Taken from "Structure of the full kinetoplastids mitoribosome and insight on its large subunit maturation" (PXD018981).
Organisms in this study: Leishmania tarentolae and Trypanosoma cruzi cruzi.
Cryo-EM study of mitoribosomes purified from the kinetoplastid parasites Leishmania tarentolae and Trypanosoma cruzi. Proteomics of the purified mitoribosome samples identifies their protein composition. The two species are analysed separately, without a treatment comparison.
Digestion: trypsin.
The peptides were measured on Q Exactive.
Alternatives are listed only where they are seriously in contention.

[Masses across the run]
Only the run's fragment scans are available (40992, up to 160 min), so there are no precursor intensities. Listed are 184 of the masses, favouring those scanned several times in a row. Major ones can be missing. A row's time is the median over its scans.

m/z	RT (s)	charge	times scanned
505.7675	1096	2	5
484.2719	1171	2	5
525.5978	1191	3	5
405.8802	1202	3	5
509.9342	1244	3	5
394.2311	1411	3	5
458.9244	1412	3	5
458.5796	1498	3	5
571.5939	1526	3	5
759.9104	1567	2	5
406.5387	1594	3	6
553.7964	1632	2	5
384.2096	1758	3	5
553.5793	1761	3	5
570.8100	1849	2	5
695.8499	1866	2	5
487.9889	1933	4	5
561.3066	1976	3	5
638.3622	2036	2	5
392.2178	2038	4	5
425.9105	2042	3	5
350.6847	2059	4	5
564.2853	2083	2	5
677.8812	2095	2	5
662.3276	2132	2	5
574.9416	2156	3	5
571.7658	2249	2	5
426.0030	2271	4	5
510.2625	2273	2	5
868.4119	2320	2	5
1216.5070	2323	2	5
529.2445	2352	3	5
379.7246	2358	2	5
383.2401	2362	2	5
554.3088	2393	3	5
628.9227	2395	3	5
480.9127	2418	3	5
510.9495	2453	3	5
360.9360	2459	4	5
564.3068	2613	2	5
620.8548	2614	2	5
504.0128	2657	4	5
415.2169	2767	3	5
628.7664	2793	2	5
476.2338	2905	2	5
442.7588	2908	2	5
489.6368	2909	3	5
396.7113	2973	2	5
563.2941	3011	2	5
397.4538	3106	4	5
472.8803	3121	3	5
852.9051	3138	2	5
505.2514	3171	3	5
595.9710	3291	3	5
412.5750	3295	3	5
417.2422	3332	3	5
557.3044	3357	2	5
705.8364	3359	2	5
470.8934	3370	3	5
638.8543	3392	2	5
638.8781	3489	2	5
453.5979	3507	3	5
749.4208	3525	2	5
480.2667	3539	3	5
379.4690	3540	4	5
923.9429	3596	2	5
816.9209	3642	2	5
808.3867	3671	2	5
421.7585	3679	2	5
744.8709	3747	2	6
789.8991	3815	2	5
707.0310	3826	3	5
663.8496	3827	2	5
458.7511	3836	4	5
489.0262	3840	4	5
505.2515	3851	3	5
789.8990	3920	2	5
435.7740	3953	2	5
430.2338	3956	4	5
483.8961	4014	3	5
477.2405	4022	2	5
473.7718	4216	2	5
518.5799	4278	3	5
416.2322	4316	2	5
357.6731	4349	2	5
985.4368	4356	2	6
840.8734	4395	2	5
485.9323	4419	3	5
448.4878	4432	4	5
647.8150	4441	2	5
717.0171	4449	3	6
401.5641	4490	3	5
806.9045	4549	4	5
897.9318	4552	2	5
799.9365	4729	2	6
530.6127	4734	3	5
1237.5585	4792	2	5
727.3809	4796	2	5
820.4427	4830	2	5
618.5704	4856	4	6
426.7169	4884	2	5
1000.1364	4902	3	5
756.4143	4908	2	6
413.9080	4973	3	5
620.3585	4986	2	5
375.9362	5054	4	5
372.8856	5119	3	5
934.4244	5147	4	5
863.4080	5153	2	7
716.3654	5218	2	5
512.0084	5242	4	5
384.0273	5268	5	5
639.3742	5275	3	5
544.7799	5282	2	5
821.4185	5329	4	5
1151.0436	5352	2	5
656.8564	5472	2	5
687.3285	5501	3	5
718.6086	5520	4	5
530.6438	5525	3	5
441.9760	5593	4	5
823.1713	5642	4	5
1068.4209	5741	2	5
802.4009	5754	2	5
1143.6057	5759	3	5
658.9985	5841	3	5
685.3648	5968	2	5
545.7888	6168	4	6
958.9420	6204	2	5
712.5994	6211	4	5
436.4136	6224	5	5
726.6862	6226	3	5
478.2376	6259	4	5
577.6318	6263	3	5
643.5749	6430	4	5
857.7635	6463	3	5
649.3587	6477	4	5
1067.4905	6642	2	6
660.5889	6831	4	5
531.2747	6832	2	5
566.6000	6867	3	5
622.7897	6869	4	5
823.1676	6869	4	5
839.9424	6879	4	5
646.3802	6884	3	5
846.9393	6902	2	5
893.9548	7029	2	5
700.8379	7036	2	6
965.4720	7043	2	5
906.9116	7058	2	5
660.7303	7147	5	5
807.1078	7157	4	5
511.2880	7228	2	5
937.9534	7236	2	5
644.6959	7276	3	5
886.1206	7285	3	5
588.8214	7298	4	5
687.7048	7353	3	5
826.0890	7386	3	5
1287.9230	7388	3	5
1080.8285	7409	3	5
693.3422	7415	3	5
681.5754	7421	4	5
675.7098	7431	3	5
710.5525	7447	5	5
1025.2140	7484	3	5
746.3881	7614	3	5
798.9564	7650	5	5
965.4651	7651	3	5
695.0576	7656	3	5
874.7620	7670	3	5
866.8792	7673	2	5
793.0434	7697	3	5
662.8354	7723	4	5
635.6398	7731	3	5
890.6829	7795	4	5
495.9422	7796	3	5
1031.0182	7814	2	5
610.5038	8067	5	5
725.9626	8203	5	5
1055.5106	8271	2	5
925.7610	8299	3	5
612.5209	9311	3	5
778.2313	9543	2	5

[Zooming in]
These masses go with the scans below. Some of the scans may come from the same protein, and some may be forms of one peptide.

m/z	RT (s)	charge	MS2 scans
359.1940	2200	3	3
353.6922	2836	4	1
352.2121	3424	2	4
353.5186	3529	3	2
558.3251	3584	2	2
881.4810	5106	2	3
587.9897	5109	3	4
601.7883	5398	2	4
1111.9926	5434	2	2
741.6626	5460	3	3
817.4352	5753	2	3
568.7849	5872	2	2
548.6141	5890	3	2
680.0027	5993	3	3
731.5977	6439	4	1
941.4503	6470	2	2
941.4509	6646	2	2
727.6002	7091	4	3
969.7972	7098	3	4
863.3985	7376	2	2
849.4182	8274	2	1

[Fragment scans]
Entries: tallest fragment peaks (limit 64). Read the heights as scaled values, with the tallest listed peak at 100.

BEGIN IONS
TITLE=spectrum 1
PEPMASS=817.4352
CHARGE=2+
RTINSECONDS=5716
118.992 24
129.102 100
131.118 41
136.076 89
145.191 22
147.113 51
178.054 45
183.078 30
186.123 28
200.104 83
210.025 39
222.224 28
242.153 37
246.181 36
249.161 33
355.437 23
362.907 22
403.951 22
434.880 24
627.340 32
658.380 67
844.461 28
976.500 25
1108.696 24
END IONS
Candidate: AQLGKEYWPSVEVK (confidence 90%)
Annotation: 129.102 y1-H2O; 136.076 imm(Y); 200.104 b2; 658.380 y6; 147.113 y1; 242.153 internal-QL; 246.181 y2; 627.340 b6; 183.078 b2-NH3; 186.123 internal-GK; 844.461 y7; 976.500 b8

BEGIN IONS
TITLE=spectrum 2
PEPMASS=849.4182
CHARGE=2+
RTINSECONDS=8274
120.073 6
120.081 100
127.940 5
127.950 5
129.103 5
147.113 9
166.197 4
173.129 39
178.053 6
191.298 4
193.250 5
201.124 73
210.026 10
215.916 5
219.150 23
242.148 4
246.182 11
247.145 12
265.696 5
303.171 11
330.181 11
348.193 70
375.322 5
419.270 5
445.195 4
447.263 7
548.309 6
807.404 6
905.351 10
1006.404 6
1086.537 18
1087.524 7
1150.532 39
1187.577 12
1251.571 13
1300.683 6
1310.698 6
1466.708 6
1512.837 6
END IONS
Candidate: SLFVTPMDM[Oxidation]WLDVK (confidence 90%) or SLFVTPM[Oxidation]DMWLDVK (confidence 10%)
The doubt is over which residue is modified.
Annotation (top candidate): 120.081 imm(F); 201.124 b2; 348.193 b3; 173.129 a2; 1150.532 y9; 219.150 internal-FV-CO; 1086.537 y9-CH4SO; 1251.571 y10; 247.145 internal-FV; 1187.577 y10-CH4SO; 246.182 y2; 330.181 b3-H2O; 147.113 y1; 447.263 b4; 807.404 y6; 548.309 b5; 129.103 y1-H2O

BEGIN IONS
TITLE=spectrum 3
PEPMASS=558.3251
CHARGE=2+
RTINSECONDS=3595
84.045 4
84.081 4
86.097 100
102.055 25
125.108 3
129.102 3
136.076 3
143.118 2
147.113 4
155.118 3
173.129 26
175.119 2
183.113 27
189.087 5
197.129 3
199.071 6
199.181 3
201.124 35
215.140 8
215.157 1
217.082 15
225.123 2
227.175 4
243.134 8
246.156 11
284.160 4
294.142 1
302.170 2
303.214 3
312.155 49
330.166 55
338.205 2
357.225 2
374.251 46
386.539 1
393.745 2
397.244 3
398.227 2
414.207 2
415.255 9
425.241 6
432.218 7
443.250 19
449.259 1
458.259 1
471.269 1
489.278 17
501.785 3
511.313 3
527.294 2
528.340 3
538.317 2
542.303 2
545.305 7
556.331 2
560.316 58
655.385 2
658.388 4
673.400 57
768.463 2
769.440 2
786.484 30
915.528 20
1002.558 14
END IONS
Candidate: LSELLADARK (confidence 99%)
Annotation: 86.097 imm(L/I); 560.316 y5; 673.400 y6; 330.166 b3; 312.155 b3-H2O; 374.251 y3; 201.124 b2; 786.484 y7; 183.113 b2-H2O; 173.129 a2; 102.055 imm(E); 915.528 y8; 443.250 b4; 489.278 y4; 217.082 internal-SE; 1002.558 y9; 415.255 a4; 243.134 internal-EL; 215.140 internal-EL-CO; 199.071 internal-SE-H2O; 425.241 b4-H2O; 189.087 internal-SE-CO; 84.045 imm(E-H2O); 147.113 y1; 84.081 imm(K-NH3); 227.175 internal-LL; 129.102 y1-H2O; 501.785 y9++; 303.214 y2; 528.340 a5; 199.181 internal-LL-CO; 556.331 b5; 655.385 y6-H2O; 393.745 y7++; 542.303 y5-H2O; 225.123 internal-EL-H2O; 414.207 internal-ADAR; 357.225 y3-NH3; 302.170 a3; 449.259 y8-H2O++; 471.269 y4-H2O

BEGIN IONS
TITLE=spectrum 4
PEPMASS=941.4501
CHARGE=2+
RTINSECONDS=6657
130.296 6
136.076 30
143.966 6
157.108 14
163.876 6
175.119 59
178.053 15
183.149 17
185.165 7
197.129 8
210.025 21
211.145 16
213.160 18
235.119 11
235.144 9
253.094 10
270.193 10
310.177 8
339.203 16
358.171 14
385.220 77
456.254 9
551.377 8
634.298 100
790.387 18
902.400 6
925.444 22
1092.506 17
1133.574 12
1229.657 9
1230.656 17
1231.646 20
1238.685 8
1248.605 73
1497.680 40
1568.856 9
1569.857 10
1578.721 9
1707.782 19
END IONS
Candidate: RLDAYGNPFVDMQAER (confidence 99%)
Annotation: 634.298 y5; 385.220 b3; 1248.605 b11; 175.119 y1; 1497.680 y13; 136.076 imm(Y); 1707.782 b15; 790.387 b7; 1092.506 y9; 358.171 y3-NH3; 157.108 y1-H2O; 1133.574 b10; 270.193 b2; 456.254 b4

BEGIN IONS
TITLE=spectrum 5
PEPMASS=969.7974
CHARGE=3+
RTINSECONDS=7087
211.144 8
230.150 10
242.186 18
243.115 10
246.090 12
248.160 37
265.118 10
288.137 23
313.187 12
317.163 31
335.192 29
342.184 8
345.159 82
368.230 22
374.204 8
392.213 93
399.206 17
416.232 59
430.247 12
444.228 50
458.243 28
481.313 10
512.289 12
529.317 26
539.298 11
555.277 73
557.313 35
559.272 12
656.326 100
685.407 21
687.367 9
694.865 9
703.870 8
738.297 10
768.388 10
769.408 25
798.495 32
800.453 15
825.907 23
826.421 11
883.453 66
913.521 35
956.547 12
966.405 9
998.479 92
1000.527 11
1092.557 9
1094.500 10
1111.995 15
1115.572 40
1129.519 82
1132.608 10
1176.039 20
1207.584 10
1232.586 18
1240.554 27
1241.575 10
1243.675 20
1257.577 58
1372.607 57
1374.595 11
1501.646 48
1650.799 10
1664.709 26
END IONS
Candidate: VGMGVLKLDSDKYEDQMDNITYGSTK (confidence 99%)
Annotation: 656.326 y6; 392.213 y4; 998.479 y9; 345.159 b4; 1129.519 y10; 555.277 y5; 883.453 y8; 416.232 a5; 1257.577 y11; 1372.607 y12; 444.228 b5; 1501.646 y13; 1115.572 b11; 248.160 y2; 557.313 b6; 913.521 b9; 798.495 b8; 317.163 a4; 335.192 y3; 1240.554 y11-NH3; 529.317 a6; 1664.709 y14; 769.408 y7; 825.907 b15++; 288.137 b3; 685.407 b7; 1243.675 b12; 1176.039 y20++; 1232.586 y21++; 242.186 internal-LK; 1111.995 y19++; 246.090 internal-GMG; 539.298 b6-H2O; 265.118 internal-TY; 768.388 b14++; 230.150 y2-H2O; 1650.799 b15; 694.865 b13-H2O++; 703.870 b13++; 374.204 y4-H2O

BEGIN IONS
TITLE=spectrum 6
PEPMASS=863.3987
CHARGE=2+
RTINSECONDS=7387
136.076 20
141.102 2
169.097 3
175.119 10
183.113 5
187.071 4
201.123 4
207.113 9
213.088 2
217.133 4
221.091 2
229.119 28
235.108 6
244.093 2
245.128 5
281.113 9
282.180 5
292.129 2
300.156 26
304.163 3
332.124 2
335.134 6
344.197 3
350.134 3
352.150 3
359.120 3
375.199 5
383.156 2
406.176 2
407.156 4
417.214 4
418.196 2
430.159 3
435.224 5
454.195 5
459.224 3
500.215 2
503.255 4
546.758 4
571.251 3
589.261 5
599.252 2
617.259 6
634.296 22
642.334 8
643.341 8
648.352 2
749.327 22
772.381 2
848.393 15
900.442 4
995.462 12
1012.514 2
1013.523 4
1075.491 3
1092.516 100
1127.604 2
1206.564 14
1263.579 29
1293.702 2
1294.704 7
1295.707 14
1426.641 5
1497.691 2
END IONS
Compared with scan 4, this peptide measures about 156.10 Da lighter. The peaks in common include scan 4's y1, y5 and y13. Shifted by that mass: scan 4's b3 to 229.119 (b2 here), b4 to 300.156 (b3 here).
Candidate: LDAYGNPFVDMQAER (confidence 99%)
Annotation: 1263.579 y11; 229.119 b2; 300.156 b3; 634.296 y5; 749.327 y6; 136.076 imm(Y); 848.393 y7; 1206.564 y10; 995.462 y8; 175.119 y1; 207.113 internal-AY-CO; 235.108 internal-AY; 617.259 b6-NH3; 335.134 internal-YGN; 1426.641 y12; 375.199 y3; 245.128 internal-PF; 546.758 y9++; 217.133 internal-PF-CO; 201.123 a2; 503.255 y4; 407.156 internal-DAYG; 344.197 internal-PFV; 459.224 internal-PFVD; 350.134 internal-DAY; 304.163 y2; 292.129 internal-AYG; 1497.691 y13; 221.091 internal-YG
Probably co-isolated: DADGAPALLQEPPSWR (2+, m/z 861.93): 187.071 b2; 359.120 b4; 430.159 b5; 642.334 y5; 1293.702 y11

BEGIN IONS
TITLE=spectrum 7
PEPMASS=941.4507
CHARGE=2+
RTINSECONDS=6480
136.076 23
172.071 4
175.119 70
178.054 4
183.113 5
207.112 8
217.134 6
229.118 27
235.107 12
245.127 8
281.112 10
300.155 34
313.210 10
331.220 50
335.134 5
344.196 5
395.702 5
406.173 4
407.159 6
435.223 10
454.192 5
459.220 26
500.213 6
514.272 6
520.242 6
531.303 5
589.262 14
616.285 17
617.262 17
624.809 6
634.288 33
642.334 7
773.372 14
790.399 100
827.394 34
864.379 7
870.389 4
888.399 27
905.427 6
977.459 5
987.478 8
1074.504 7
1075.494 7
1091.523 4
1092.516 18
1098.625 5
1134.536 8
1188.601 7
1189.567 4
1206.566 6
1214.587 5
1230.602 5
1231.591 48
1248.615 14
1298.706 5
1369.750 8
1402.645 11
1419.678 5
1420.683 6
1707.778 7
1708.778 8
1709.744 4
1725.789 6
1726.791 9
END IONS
Relative to scan 6, this peptide measures about 156.10 Da heavier. The peaks in common include that scan's b2, b3 and y1. Moved by the same mass, divided by the ion's charge: scan 6's y3 to 531.303 (y4 here), y5 to 790.399 (y6 here), y6 to 905.427 (y7 here), y9++ to 624.809 (y10++ here), y11 to 1419.678 (y12 here).
Candidate: LDAYGNPFVDMQAERR (confidence 99%)
Annotation: 790.399 y6; 175.119 y1; 331.220 y2; 1231.591 y10-NH3; 300.155 b3; 827.394 y14++; 634.288 b6; 229.118 b2; 888.399 y7-NH3; 459.220 internal-PFVD; 136.076 imm(Y); 617.262 b6-NH3; 1248.615 y10; 773.372 y6-NH3; 235.107 internal-AY; 1402.645 y12-NH3; 313.210 y2-H2O; 207.112 internal-AY-CO; 1134.536 y9-NH3; 1708.778 b15 isotope; 245.127 internal-PF; 1707.778 b15; 642.334 y5-NH3; 624.809 y10++; 514.272 y4-NH3; 407.159 internal-DAYG; 1420.683 y12 isotope; 217.134 internal-PF-CO; 905.427 y7; 520.242 b5; 335.134 internal-YGN; 1419.678 y12; 1230.602 y10-H2O; 344.196 internal-PFV; 531.303 y4; 406.173 internal-AYGN; 172.071 internal-GN

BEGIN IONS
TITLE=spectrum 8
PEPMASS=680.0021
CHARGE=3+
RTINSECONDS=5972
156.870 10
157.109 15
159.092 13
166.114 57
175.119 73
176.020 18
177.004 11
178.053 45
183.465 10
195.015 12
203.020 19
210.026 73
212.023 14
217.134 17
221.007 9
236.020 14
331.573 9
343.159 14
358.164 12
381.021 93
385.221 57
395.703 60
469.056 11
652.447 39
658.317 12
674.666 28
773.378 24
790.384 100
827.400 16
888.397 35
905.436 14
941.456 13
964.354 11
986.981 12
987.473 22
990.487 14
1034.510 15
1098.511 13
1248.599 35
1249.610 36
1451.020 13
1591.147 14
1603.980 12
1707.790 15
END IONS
Against scan 7, the neutral mass is about 156.10 Da heavier. Shared peaks include that scan's y1, y7 and y14++. Moved by the same mass: scan 7's b2 to 385.221 (b3 here), b6 to 790.384 (b7 here).
Candidate: RLDAYGNPFVDMQAERR (confidence 99%)
Annotation: 790.384 b7; 175.119 y1; 395.703 b7++; 166.114 y2++; 385.221 b3; 1249.610 b11 isotope; 888.397 y7-NH3; 1248.599 b11; 773.378 y6-NH3; 987.473 y8-NH3; 827.400 y14++; 1034.510 b9; 157.109 y1-H2O; 1707.790 b15; 905.436 y7; 941.456 y16++

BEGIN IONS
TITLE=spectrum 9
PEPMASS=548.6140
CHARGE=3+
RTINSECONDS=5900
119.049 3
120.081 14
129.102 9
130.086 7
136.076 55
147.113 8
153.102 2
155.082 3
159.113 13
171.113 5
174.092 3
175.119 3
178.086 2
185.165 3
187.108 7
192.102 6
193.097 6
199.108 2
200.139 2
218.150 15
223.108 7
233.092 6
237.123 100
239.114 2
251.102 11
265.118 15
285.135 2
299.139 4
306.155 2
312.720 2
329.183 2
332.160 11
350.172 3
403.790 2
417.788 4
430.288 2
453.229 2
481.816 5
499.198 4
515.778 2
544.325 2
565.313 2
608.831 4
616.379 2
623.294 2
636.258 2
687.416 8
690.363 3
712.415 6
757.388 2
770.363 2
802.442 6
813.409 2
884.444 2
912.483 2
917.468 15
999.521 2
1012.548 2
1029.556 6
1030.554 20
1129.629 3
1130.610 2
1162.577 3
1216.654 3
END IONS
Candidate: TYYSVLDDARIEAK (confidence 99%)
Annotation: 237.123 a2; 136.076 imm(Y); 1030.554 y9; 265.118 b2; 917.468 y8; 218.150 y2; 159.113 internal-SV-CO; 332.160 internal-YSV-H2O; 251.102 internal-YS; 129.102 y1-H2O; 147.113 y1; 687.416 y6; 223.108 internal-YS-CO; 187.108 internal-SV; 130.086 y1-NH3; 233.092 internal-YS-H2O; 802.442 y7; 608.831 y11++; 1129.629 y10; 690.363 y12++; 350.172 internal-YSV; 1216.654 y11; 565.313 y10++; 515.778 y9++; 616.379 y5; 1012.548 y9-H2O; 329.183 y3-H2O; 200.139 y2-H2O

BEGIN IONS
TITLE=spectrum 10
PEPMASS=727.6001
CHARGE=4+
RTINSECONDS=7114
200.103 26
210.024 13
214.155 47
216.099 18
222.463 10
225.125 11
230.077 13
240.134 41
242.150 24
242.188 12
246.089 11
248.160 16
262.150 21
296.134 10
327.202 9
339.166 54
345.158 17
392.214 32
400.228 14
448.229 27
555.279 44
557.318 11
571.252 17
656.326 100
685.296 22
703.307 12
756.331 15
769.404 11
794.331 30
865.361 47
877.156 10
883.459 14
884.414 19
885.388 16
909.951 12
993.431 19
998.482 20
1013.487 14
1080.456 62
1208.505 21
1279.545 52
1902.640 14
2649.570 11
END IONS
Same neutral mass as scan 5, at another charge and at about the same time. The peaks in common include scan 5's b6, y2, y4, y5, y6, y7, y8 and y9.
Candidate: VGMGVLKLDSDKYEDQMDNITYGSTK (confidence 90%)
Annotation: 656.326 y6; 555.279 y5; 392.214 y4; 998.482 y9; 345.158 b4; 248.160 y2; 883.459 y8; 769.404 y7; 246.089 internal-GMG; 557.318 b6

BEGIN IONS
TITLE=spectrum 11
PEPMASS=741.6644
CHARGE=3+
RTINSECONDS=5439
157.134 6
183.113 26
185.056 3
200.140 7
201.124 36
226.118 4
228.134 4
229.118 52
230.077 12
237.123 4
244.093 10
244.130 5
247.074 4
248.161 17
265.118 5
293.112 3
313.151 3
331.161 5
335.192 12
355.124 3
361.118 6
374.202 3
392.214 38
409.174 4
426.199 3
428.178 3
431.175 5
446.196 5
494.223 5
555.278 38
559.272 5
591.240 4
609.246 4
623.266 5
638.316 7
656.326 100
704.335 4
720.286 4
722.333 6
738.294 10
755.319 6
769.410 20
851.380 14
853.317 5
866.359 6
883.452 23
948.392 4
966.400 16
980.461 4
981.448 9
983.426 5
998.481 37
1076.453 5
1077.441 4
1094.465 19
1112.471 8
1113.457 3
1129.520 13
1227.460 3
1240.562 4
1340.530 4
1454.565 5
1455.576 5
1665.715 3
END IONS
Relative to scan 5, this peptide measures about 684.40 Da lighter. Shared peaks include that scan's y3, y4, y5, y6, y7, y8, y9 and y10. Moved by the same mass: that scan's b9 to 229.118 (b2 here), b11 to 431.175 (b4 here), b12 to 559.272 (b5 here), b15 to 966.400 (b8 here).
Candidate: LDSDKYEDQMDNITYGSTK (confidence 99%)
Annotation: 656.326 y6; 229.118 b2; 555.278 y5; 392.214 y4; 998.481 y9; 201.124 a2; 883.452 y8; 769.410 y7; 1094.465 b9; 248.161 y2; 966.400 b8; 851.380 b7; 1129.520 y10; 335.192 y3; 230.077 internal-DN; 244.093 internal-DQ; 981.448 y9-NH3; 200.140 internal-NI-CO; 638.316 y6-H2O; 722.333 b6; 361.118 internal-MDN; 1076.453 b9-H2O; 431.175 b4; 494.223 internal-SDKY; 331.161 internal-SDK; 244.130 internal-DK; 559.272 b5; 265.118 internal-TY; 1455.576 b12 isotope; 1454.565 b12; 1077.441 b9-NH3; 948.392 b8-H2O; 1240.562 y11-NH3; 237.123 internal-TY-CO; 409.174 internal-TYGS; 1340.530 b11; 247.074 internal-MD; 228.134 internal-NI; 980.461 y9-H2O; 313.151 internal-SDK-H2O; 374.202 y4-H2O; 293.112 internal-YE

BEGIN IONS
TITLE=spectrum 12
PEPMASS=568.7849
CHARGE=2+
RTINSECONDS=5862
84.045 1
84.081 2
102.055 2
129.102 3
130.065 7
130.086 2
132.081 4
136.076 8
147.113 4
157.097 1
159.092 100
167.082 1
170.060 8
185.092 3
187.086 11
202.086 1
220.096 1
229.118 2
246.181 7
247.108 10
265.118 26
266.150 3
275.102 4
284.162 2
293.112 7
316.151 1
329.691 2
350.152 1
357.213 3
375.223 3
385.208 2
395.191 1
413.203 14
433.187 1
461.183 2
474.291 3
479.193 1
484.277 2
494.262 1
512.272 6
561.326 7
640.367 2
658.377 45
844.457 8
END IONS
Relative to scan 1, this peptide measures about 497.30 Da lighter. Recurring here: that scan's y1, y2, y6 and y7. Shifted by that mass: scan 1's b8 to 479.193 (b3 here).
Candidate: EYWPSVEVK (confidence 99%)
Annotation: 159.092 imm(W); 658.377 y6; 265.118 a2; 413.203 internal-PSVE; 844.457 y7; 136.076 imm(Y); 293.112 b2; 246.181 y2; 561.326 y5; 512.272 internal-PSVEV; 147.113 y1; 275.102 b2-H2O; 474.291 y4; 185.092 internal-PS; 129.102 y1-H2O; 266.150 internal-PSV-H2O; 375.223 y3; 357.213 y3-H2O; 284.162 internal-PSV; 461.183 b3-H2O; 102.055 a1; 329.691 y6++; 84.081 imm(K-NH3); 640.367 y6-H2O; 130.086 y1-NH3; 229.118 internal-VE; 84.045 imm(E-H2O); 316.151 internal-SVE; 157.097 internal-PS-CO; 350.152 internal-YW; 479.193 b3; 167.082 internal-PS-H2O

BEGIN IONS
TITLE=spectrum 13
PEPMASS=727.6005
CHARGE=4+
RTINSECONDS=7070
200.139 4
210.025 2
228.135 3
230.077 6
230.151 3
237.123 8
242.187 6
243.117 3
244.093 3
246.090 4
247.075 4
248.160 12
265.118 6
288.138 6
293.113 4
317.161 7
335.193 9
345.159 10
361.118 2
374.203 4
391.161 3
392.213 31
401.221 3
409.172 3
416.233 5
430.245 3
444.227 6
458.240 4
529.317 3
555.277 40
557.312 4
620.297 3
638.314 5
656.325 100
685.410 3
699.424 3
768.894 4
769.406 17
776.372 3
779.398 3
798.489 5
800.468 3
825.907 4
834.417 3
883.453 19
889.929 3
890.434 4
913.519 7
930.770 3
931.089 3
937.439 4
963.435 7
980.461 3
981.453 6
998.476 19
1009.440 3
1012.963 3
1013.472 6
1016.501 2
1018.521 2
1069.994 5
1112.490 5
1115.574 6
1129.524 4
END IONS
Same precursor as scan 10. Shared peaks include scan 10's b6, y2, y4, y5, y6, y7, y8 and y9.
Candidate: VGMGVLKLDSDKYEDQMDNITYGSTK (confidence 99%)
Annotation: 656.325 y6; 555.277 y5; 392.213 y4; 883.453 y8; 998.476 y9; 769.406 y7; 248.160 y2; 345.159 b4; 335.193 y3; 237.123 internal-TY-CO; 913.519 b9; 444.227 b5; 242.187 internal-LK; 1115.574 b11; 981.453 y9-NH3; 230.077 internal-DN; 288.138 b3; 1013.472 b18++ isotope; 265.118 internal-TY; 416.233 a5; 1069.994 b19++; 798.489 b8; 1112.490 y10-NH3; 638.314 y6-H2O; 246.090 internal-GMG; 200.139 internal-NI-CO; 293.113 internal-YE; 890.434 b16++ isotope; 825.907 b15++; 1129.524 y10; 374.203 y4-H2O; 557.312 b6; 247.075 internal-MD; 244.093 internal-DQ; 529.317 a6; 401.221 internal-MGVL; 409.172 internal-TYGS; 1012.963 b18++; 230.151 y2-H2O; 228.135 internal-NI; 980.461 y9-H2O; 685.410 b7; 889.929 b16++; 361.118 internal-MDN

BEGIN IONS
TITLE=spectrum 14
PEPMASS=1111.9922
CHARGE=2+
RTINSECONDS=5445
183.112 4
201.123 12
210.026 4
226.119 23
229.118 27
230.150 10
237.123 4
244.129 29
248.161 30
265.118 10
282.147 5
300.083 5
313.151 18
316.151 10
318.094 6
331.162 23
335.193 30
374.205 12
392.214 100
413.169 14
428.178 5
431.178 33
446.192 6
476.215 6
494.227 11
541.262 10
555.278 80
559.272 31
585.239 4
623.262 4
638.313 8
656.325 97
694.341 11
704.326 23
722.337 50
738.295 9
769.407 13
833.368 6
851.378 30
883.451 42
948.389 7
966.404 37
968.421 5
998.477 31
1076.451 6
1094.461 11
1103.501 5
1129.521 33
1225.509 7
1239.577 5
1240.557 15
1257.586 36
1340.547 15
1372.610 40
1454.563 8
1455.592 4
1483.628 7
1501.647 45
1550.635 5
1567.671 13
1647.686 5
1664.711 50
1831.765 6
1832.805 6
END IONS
The same neutral mass as scan 11, at another charge and at about the same time. Recurring here: scan 11's y3, y4, y5, y6, y7, y8, y9 and y10.
Candidate: LDSDKYEDQMDNITYGSTK (confidence 99%)
Annotation: 392.214 y4; 656.325 y6; 555.278 y5; 722.337 b6; 1664.711 y14; 1501.647 y13; 883.451 y8; 1372.610 y12; 966.404 b8; 1257.586 y11; 431.178 b4; 1129.521 y10; 998.477 y9; 559.272 b5; 851.378 b7; 335.193 y3; 248.161 y2; 244.129 internal-DK; 229.118 b2; 331.162 internal-SDK; 704.326 b6-H2O; 313.151 internal-SDK-H2O; 1240.557 y11-NH3; 413.169 b4-H2O; 1567.671 b13; 769.407 y7; 374.205 y4-H2O; 201.123 a2; 1094.461 b9; 694.341 a6; 494.227 internal-SDKY; 541.262 b5-H2O; 230.150 y2-H2O; 265.118 internal-TY; 316.151 b3; 638.313 y6-H2O; 1454.563 b12; 948.389 b8-H2O; 1483.628 y13-H2O; 1225.509 b10; 833.368 b7-H2O; 446.192 internal-DSDK; 1831.765 b15; 1076.451 b9-H2O; 318.094 internal-DSD; 1647.686 y14-NH3; 1550.635 b13-NH3; 1239.577 y11-H2O; 300.083 internal-DSD-H2O; 237.123 internal-TY-CO

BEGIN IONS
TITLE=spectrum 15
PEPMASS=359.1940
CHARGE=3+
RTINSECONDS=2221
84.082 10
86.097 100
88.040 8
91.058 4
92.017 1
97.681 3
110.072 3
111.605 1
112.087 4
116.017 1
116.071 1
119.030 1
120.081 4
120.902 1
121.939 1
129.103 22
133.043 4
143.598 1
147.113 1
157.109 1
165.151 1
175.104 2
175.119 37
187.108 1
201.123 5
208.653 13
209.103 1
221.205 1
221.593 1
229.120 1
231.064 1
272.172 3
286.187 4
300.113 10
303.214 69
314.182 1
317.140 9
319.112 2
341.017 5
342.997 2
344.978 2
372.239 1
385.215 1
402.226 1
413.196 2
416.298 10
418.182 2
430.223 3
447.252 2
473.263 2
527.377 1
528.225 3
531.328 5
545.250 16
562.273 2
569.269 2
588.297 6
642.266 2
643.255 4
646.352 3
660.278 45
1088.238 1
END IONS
Candidate: C[Carbamidomethyl]RLDDLKR (confidence 99%)
Annotation: 86.097 imm(L/I); 303.214 y2; 660.278 b5; 175.119 y1; 545.250 b4; 208.653 y3++; 300.113 b2-NH3; 84.082 imm(K-NH3); 416.298 y3; 317.140 b2; 88.040 imm(D); 531.328 y4; 201.123 internal-LD-CO; 286.187 y2-NH3; 112.087 imm(R-NH3); 643.255 b5-NH3; 133.043 a1; 528.225 b4-NH3; 430.223 b3; 646.352 y5; 413.196 b3-NH3; 642.266 b5-H2O; 402.226 a3; 229.120 internal-LD; 143.598 y2-NH3++; 157.109 y1-H2O

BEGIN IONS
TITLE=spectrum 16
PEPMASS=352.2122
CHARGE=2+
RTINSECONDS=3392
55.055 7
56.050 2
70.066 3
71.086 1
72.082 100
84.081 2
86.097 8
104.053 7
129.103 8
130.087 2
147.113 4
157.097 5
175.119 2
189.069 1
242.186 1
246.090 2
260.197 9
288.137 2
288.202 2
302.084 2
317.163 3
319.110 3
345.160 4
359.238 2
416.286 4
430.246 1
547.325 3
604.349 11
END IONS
Candidate: VGMGVLK (confidence 99%)
Annotation: 72.082 imm(V); 604.349 y6; 260.197 y2; 86.097 imm(L/I); 129.103 a2; 104.053 imm(M); 157.097 b2; 345.160 b4; 147.113 y1; 416.286 y4; 317.163 a4; 547.325 y5; 130.087 y1-NH3; 246.090 internal-GMG; 84.081 imm(K-NH3); 288.137 b3; 189.069 internal-GM; 242.186 y2-H2O

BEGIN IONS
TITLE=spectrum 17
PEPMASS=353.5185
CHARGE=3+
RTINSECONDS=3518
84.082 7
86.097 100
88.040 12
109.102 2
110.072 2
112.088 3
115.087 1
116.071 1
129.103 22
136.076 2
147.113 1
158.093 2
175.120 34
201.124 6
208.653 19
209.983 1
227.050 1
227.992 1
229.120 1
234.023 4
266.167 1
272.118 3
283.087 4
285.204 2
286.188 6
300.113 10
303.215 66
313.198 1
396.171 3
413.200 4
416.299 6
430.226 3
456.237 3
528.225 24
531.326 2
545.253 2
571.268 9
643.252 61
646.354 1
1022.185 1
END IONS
Relative to scan 15, the neutral mass is about 17.03 Da lighter. Recurring here: that scan's y1, y2, y3, y3++, y4 and y5. Moved by the same mass: scan 15's b2 to 300.113, b3 to 413.200, b4 to 528.225, b5 to 643.252.
Candidate: C[Pyro-carbamidomethyl]RLDDLKR (confidence 75%) or something unlisted (confidence 25%)
Annotation: 86.097 imm(L/I); 303.215 y2; 643.252 b5; 175.120 y1; 528.225 b4; 208.653 y3++; 88.040 imm(D); 300.113 b2; 84.082 imm(K-NH3); 416.299 y3; 286.188 y2-NH3; 201.124 internal-LD-CO; 413.200 b3; 283.087 b2-NH3; 396.171 b3-NH3; 112.088 imm(R-NH3); 272.118 a2; 531.326 y4; 158.093 y1-NH3; 285.204 y2-H2O; 646.354 y5; 229.120 internal-LD; 266.167 y4++

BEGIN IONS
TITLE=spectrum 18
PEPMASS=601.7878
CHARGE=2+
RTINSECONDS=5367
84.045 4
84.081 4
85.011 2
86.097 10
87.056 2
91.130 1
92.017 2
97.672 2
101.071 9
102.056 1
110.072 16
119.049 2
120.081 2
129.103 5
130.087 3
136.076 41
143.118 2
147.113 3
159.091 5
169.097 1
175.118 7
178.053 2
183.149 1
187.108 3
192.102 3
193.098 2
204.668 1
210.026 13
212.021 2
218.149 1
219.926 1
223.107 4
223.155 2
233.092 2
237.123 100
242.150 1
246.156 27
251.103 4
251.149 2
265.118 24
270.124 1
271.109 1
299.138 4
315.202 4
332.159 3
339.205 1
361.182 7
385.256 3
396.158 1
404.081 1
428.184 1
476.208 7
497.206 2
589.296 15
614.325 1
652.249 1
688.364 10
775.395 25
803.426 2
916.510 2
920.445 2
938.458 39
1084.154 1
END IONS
Relative to scan 9, the neutral mass is about 441.26 Da lighter. Recurring here: scan 9's b2. Shifted by that mass: that scan's y5 to 175.118 (y1 here), y6 to 246.156 (y2 here), y7 to 361.182 (y3 here), y8 to 476.208 (y4 here), y9 to 589.296 (y5 here).
Candidate: TYYSVLDDAR (confidence 99%)
Annotation: 237.123 a2; 136.076 imm(Y); 938.458 y8; 246.156 y2; 775.395 y7; 265.118 b2; 589.296 y5; 86.097 imm(L/I); 688.364 y6; 175.118 y1; 476.208 y4; 361.182 y3; 223.107 internal-YS-CO; 251.103 internal-YS; 187.108 internal-SV; 497.206 b4-H2O; 233.092 internal-YS-H2O; 920.445 y8-H2O; 428.184 b3; 169.097 internal-SV-H2O

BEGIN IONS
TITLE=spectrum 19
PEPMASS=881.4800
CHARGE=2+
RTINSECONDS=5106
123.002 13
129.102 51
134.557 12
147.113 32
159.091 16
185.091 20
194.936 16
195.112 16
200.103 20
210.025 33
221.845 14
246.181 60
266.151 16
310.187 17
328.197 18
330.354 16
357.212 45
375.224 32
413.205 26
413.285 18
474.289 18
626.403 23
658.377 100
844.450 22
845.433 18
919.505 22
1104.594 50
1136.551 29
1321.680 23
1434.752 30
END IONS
Relative to scan 1, the neutral mass is about 128.09 Da heavier. Shared peaks include that scan's y1, y2, y6 and y7. Moved by the same mass: scan 1's b2 to 328.197 (b3 here), b8 to 1104.594 (b9 here).
Candidate: KAQLGKEYWPSVEVK (confidence 99%)
Annotation: 658.377 y6; 246.181 y2; 129.102 y1-H2O; 1104.594 b9; 357.212 y3-H2O; 147.113 y1; 375.224 y3; 1434.752 y12; 1136.551 y9; 413.205 internal-PSVE; 626.403 b6; 1321.680 y11; 844.450 y7; 185.091 internal-PS; 200.103 internal-AQ; 474.289 y4; 328.197 b3; 310.187 b3-H2O; 159.091 imm(W)

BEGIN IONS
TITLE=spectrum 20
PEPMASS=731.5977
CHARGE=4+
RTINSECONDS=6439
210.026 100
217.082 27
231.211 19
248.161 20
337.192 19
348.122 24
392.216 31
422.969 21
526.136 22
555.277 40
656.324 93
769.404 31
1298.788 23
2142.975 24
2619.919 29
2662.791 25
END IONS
Candidate: VGMGVLKLDSDKYEDQM[Oxidation]DNITYGSTK (confidence 35%) or VGM[Oxidation]GVLKLDSDKYEDQMDNITYGSTK (confidence 25%) or something unlisted (confidence 40%)
The doubt is over which residue is modified.
Annotation (top candidate): 656.324 y6; 555.277 y5; 769.404 y7; 392.216 y4; 248.161 y2

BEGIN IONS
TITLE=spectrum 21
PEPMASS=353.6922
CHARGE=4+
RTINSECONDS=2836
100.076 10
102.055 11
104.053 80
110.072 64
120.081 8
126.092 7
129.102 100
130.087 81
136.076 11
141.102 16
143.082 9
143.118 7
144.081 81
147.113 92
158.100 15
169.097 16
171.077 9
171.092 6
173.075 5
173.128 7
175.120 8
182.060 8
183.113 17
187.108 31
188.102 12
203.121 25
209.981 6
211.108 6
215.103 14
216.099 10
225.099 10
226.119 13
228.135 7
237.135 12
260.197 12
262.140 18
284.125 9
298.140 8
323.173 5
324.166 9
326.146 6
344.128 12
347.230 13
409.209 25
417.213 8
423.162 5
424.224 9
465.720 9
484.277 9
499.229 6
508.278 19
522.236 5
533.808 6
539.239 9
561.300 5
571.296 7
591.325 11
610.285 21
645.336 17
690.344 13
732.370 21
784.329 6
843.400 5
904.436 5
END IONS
Candidate: MVDVHNRNVSIK (confidence 99%)
Annotation: 129.102 y1-H2O; 147.113 y1; 130.087 y1-NH3; 104.053 imm(M); 110.072 imm(H); 203.121 a2; 347.230 y3; 260.197 y2; 591.325 y10++; 484.277 y8++; 533.808 y9++
Probably co-isolated: LNTSHVFDK (3+, m/z 354.19): 228.135 b2; 262.140 y2; 409.209 y3; 508.278 y4; 645.336 y5; 732.370 y6

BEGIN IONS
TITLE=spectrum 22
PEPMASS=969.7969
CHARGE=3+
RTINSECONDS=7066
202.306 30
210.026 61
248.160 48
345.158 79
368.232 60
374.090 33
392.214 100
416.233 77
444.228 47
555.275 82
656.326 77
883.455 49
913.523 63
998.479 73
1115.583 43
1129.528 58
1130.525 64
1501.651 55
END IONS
Same precursor as scan 5 and at about the same time. Recurring here: that scan's y2, y4, y5, y6, y8, y9, y10 and y13.
Candidate: VGMGVLKLDSDKYEDQMDNITYGSTK (confidence 90%)
Annotation: 392.214 y4; 555.275 y5; 345.158 b4; 416.233 a5; 656.326 y6; 998.479 y9; 1130.525 y10 isotope; 913.523 b9; 1129.528 y10; 1501.651 y13; 883.455 y8; 248.160 y2; 444.228 b5; 1115.583 b11

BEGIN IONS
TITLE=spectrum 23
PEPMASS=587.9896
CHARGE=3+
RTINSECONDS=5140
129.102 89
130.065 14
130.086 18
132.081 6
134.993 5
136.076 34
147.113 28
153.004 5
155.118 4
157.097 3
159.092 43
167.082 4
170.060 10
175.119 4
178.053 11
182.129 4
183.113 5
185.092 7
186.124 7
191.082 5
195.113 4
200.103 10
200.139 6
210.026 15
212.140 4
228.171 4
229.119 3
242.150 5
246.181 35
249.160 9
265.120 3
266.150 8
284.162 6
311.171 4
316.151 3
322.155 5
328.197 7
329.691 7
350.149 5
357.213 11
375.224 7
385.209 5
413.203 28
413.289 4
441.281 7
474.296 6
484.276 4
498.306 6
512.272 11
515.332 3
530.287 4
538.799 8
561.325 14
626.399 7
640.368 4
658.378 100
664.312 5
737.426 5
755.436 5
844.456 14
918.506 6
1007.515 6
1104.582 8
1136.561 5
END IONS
The same neutral mass as scan 19, in a different charge state. Recurring here: scan 19's b9, y1, y2, y3, y4, y6, y7 and y9.
Candidate: KAQLGKEYWPSVEVK (confidence 99%)
Annotation: 658.378 y6; 129.102 y1-H2O; 159.092 imm(W); 246.181 y2; 136.076 imm(Y); 147.113 y1; 413.203 internal-PSVE; 130.086 y1-NH3; 844.456 y7; 561.325 y5; 512.272 internal-PSVEV; 357.213 y3-H2O; 200.103 internal-AQ; 266.150 internal-PSV-H2O; 1104.582 b9; 329.691 y6++; 375.224 y3; 441.281 b4; 186.124 internal-GK; 328.197 b3; 626.399 b6; 185.092 internal-PS; 200.139 b2; 498.306 b5; 918.506 b8; 284.162 internal-PSV; 1007.515 y8; 474.296 y4; 737.426 b7-H2O; 350.149 internal-YW; 242.150 internal-QL; 1136.561 y9; 755.436 b7; 183.113 b2-NH3; 322.155 internal-YW-CO; 167.082 internal-PS-H2O; 311.171 b3-NH3; 182.129 b2-H2O; 228.171 y2-H2O; 413.289 a4; 640.368 y6-H2O; 212.140 b4-H2O++; 316.151 internal-SVE; 229.119 internal-VE; 157.097 internal-PS-CO

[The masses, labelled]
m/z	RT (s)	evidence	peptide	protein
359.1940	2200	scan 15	C[Carbamidomethyl]RLDDLKR	Uncharacterized protein (A0A640KK59)
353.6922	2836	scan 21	MVDVHNRNVSIK	Uncharacterized protein (A0A640KK59)
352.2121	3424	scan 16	VGMGVLK	Uncharacterized protein (A0A640KK59)
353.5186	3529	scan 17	C[Pyro-carbamidomethyl]RLDDLKR (uncertain)	Uncharacterized protein (A0A640KK59), if the peptide is right
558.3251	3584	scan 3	LSELLADARK	Uncharacterized protein (A0A640KK59)
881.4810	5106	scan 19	KAQLGKEYWPSVEVK	Uncharacterized protein (A0A640KK59)
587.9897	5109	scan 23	KAQLGKEYWPSVEVK	Uncharacterized protein (A0A640KK59)
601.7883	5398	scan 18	TYYSVLDDAR	Uncharacterized protein (A0A640KK59)
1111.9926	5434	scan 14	LDSDKYEDQMDNITYGSTK	Uncharacterized protein (A0A640KK59)
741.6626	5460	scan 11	LDSDKYEDQMDNITYGSTK	Uncharacterized protein (A0A640KK59)
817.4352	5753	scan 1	AQLGKEYWPSVEVK	Uncharacterized protein (A0A640KK59)
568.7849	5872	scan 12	EYWPSVEVK	Uncharacterized protein (A0A640KK59)
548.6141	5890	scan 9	TYYSVLDDARIEAK	Uncharacterized protein (A0A640KK59)
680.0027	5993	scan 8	RLDAYGNPFVDMQAERR	Uncharacterized protein (A0A640KK59)
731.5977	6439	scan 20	VGMGVLKLDSDKYEDQM[Oxidation]DNITYGSTK (only a guess)	Uncharacterized protein (A0A640KK59), if the peptide is right
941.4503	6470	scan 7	LDAYGNPFVDMQAERR	Uncharacterized protein (A0A640KK59)
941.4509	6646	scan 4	RLDAYGNPFVDMQAER	Uncharacterized protein (A0A640KK59)
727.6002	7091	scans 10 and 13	VGMGVLKLDSDKYEDQMDNITYGSTK	Uncharacterized protein (A0A640KK59)
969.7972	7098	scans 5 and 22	VGMGVLKLDSDKYEDQMDNITYGSTK	Uncharacterized protein (A0A640KK59)
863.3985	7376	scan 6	LDAYGNPFVDMQAER	Uncharacterized protein (A0A640KK59)
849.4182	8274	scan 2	SLFVTPMDM[Oxidation]WLDVK (site uncertain)	Uncharacterized protein (A0A640KK59)

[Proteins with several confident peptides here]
- Scans 1, 2, 3, 4, 5, 6, 7, 8, 9, 10, 11, 12, 13, 14, 15, 16, 18, 19, 21, 22 and 23: 16 peptides of Uncharacterized protein (LtaPh_2706400, A0A640KK59). These scans cover residues 713-748, 757-806, 816-829 and 844-857 of its 891 residues. Scans 17 and 20 may belong here too.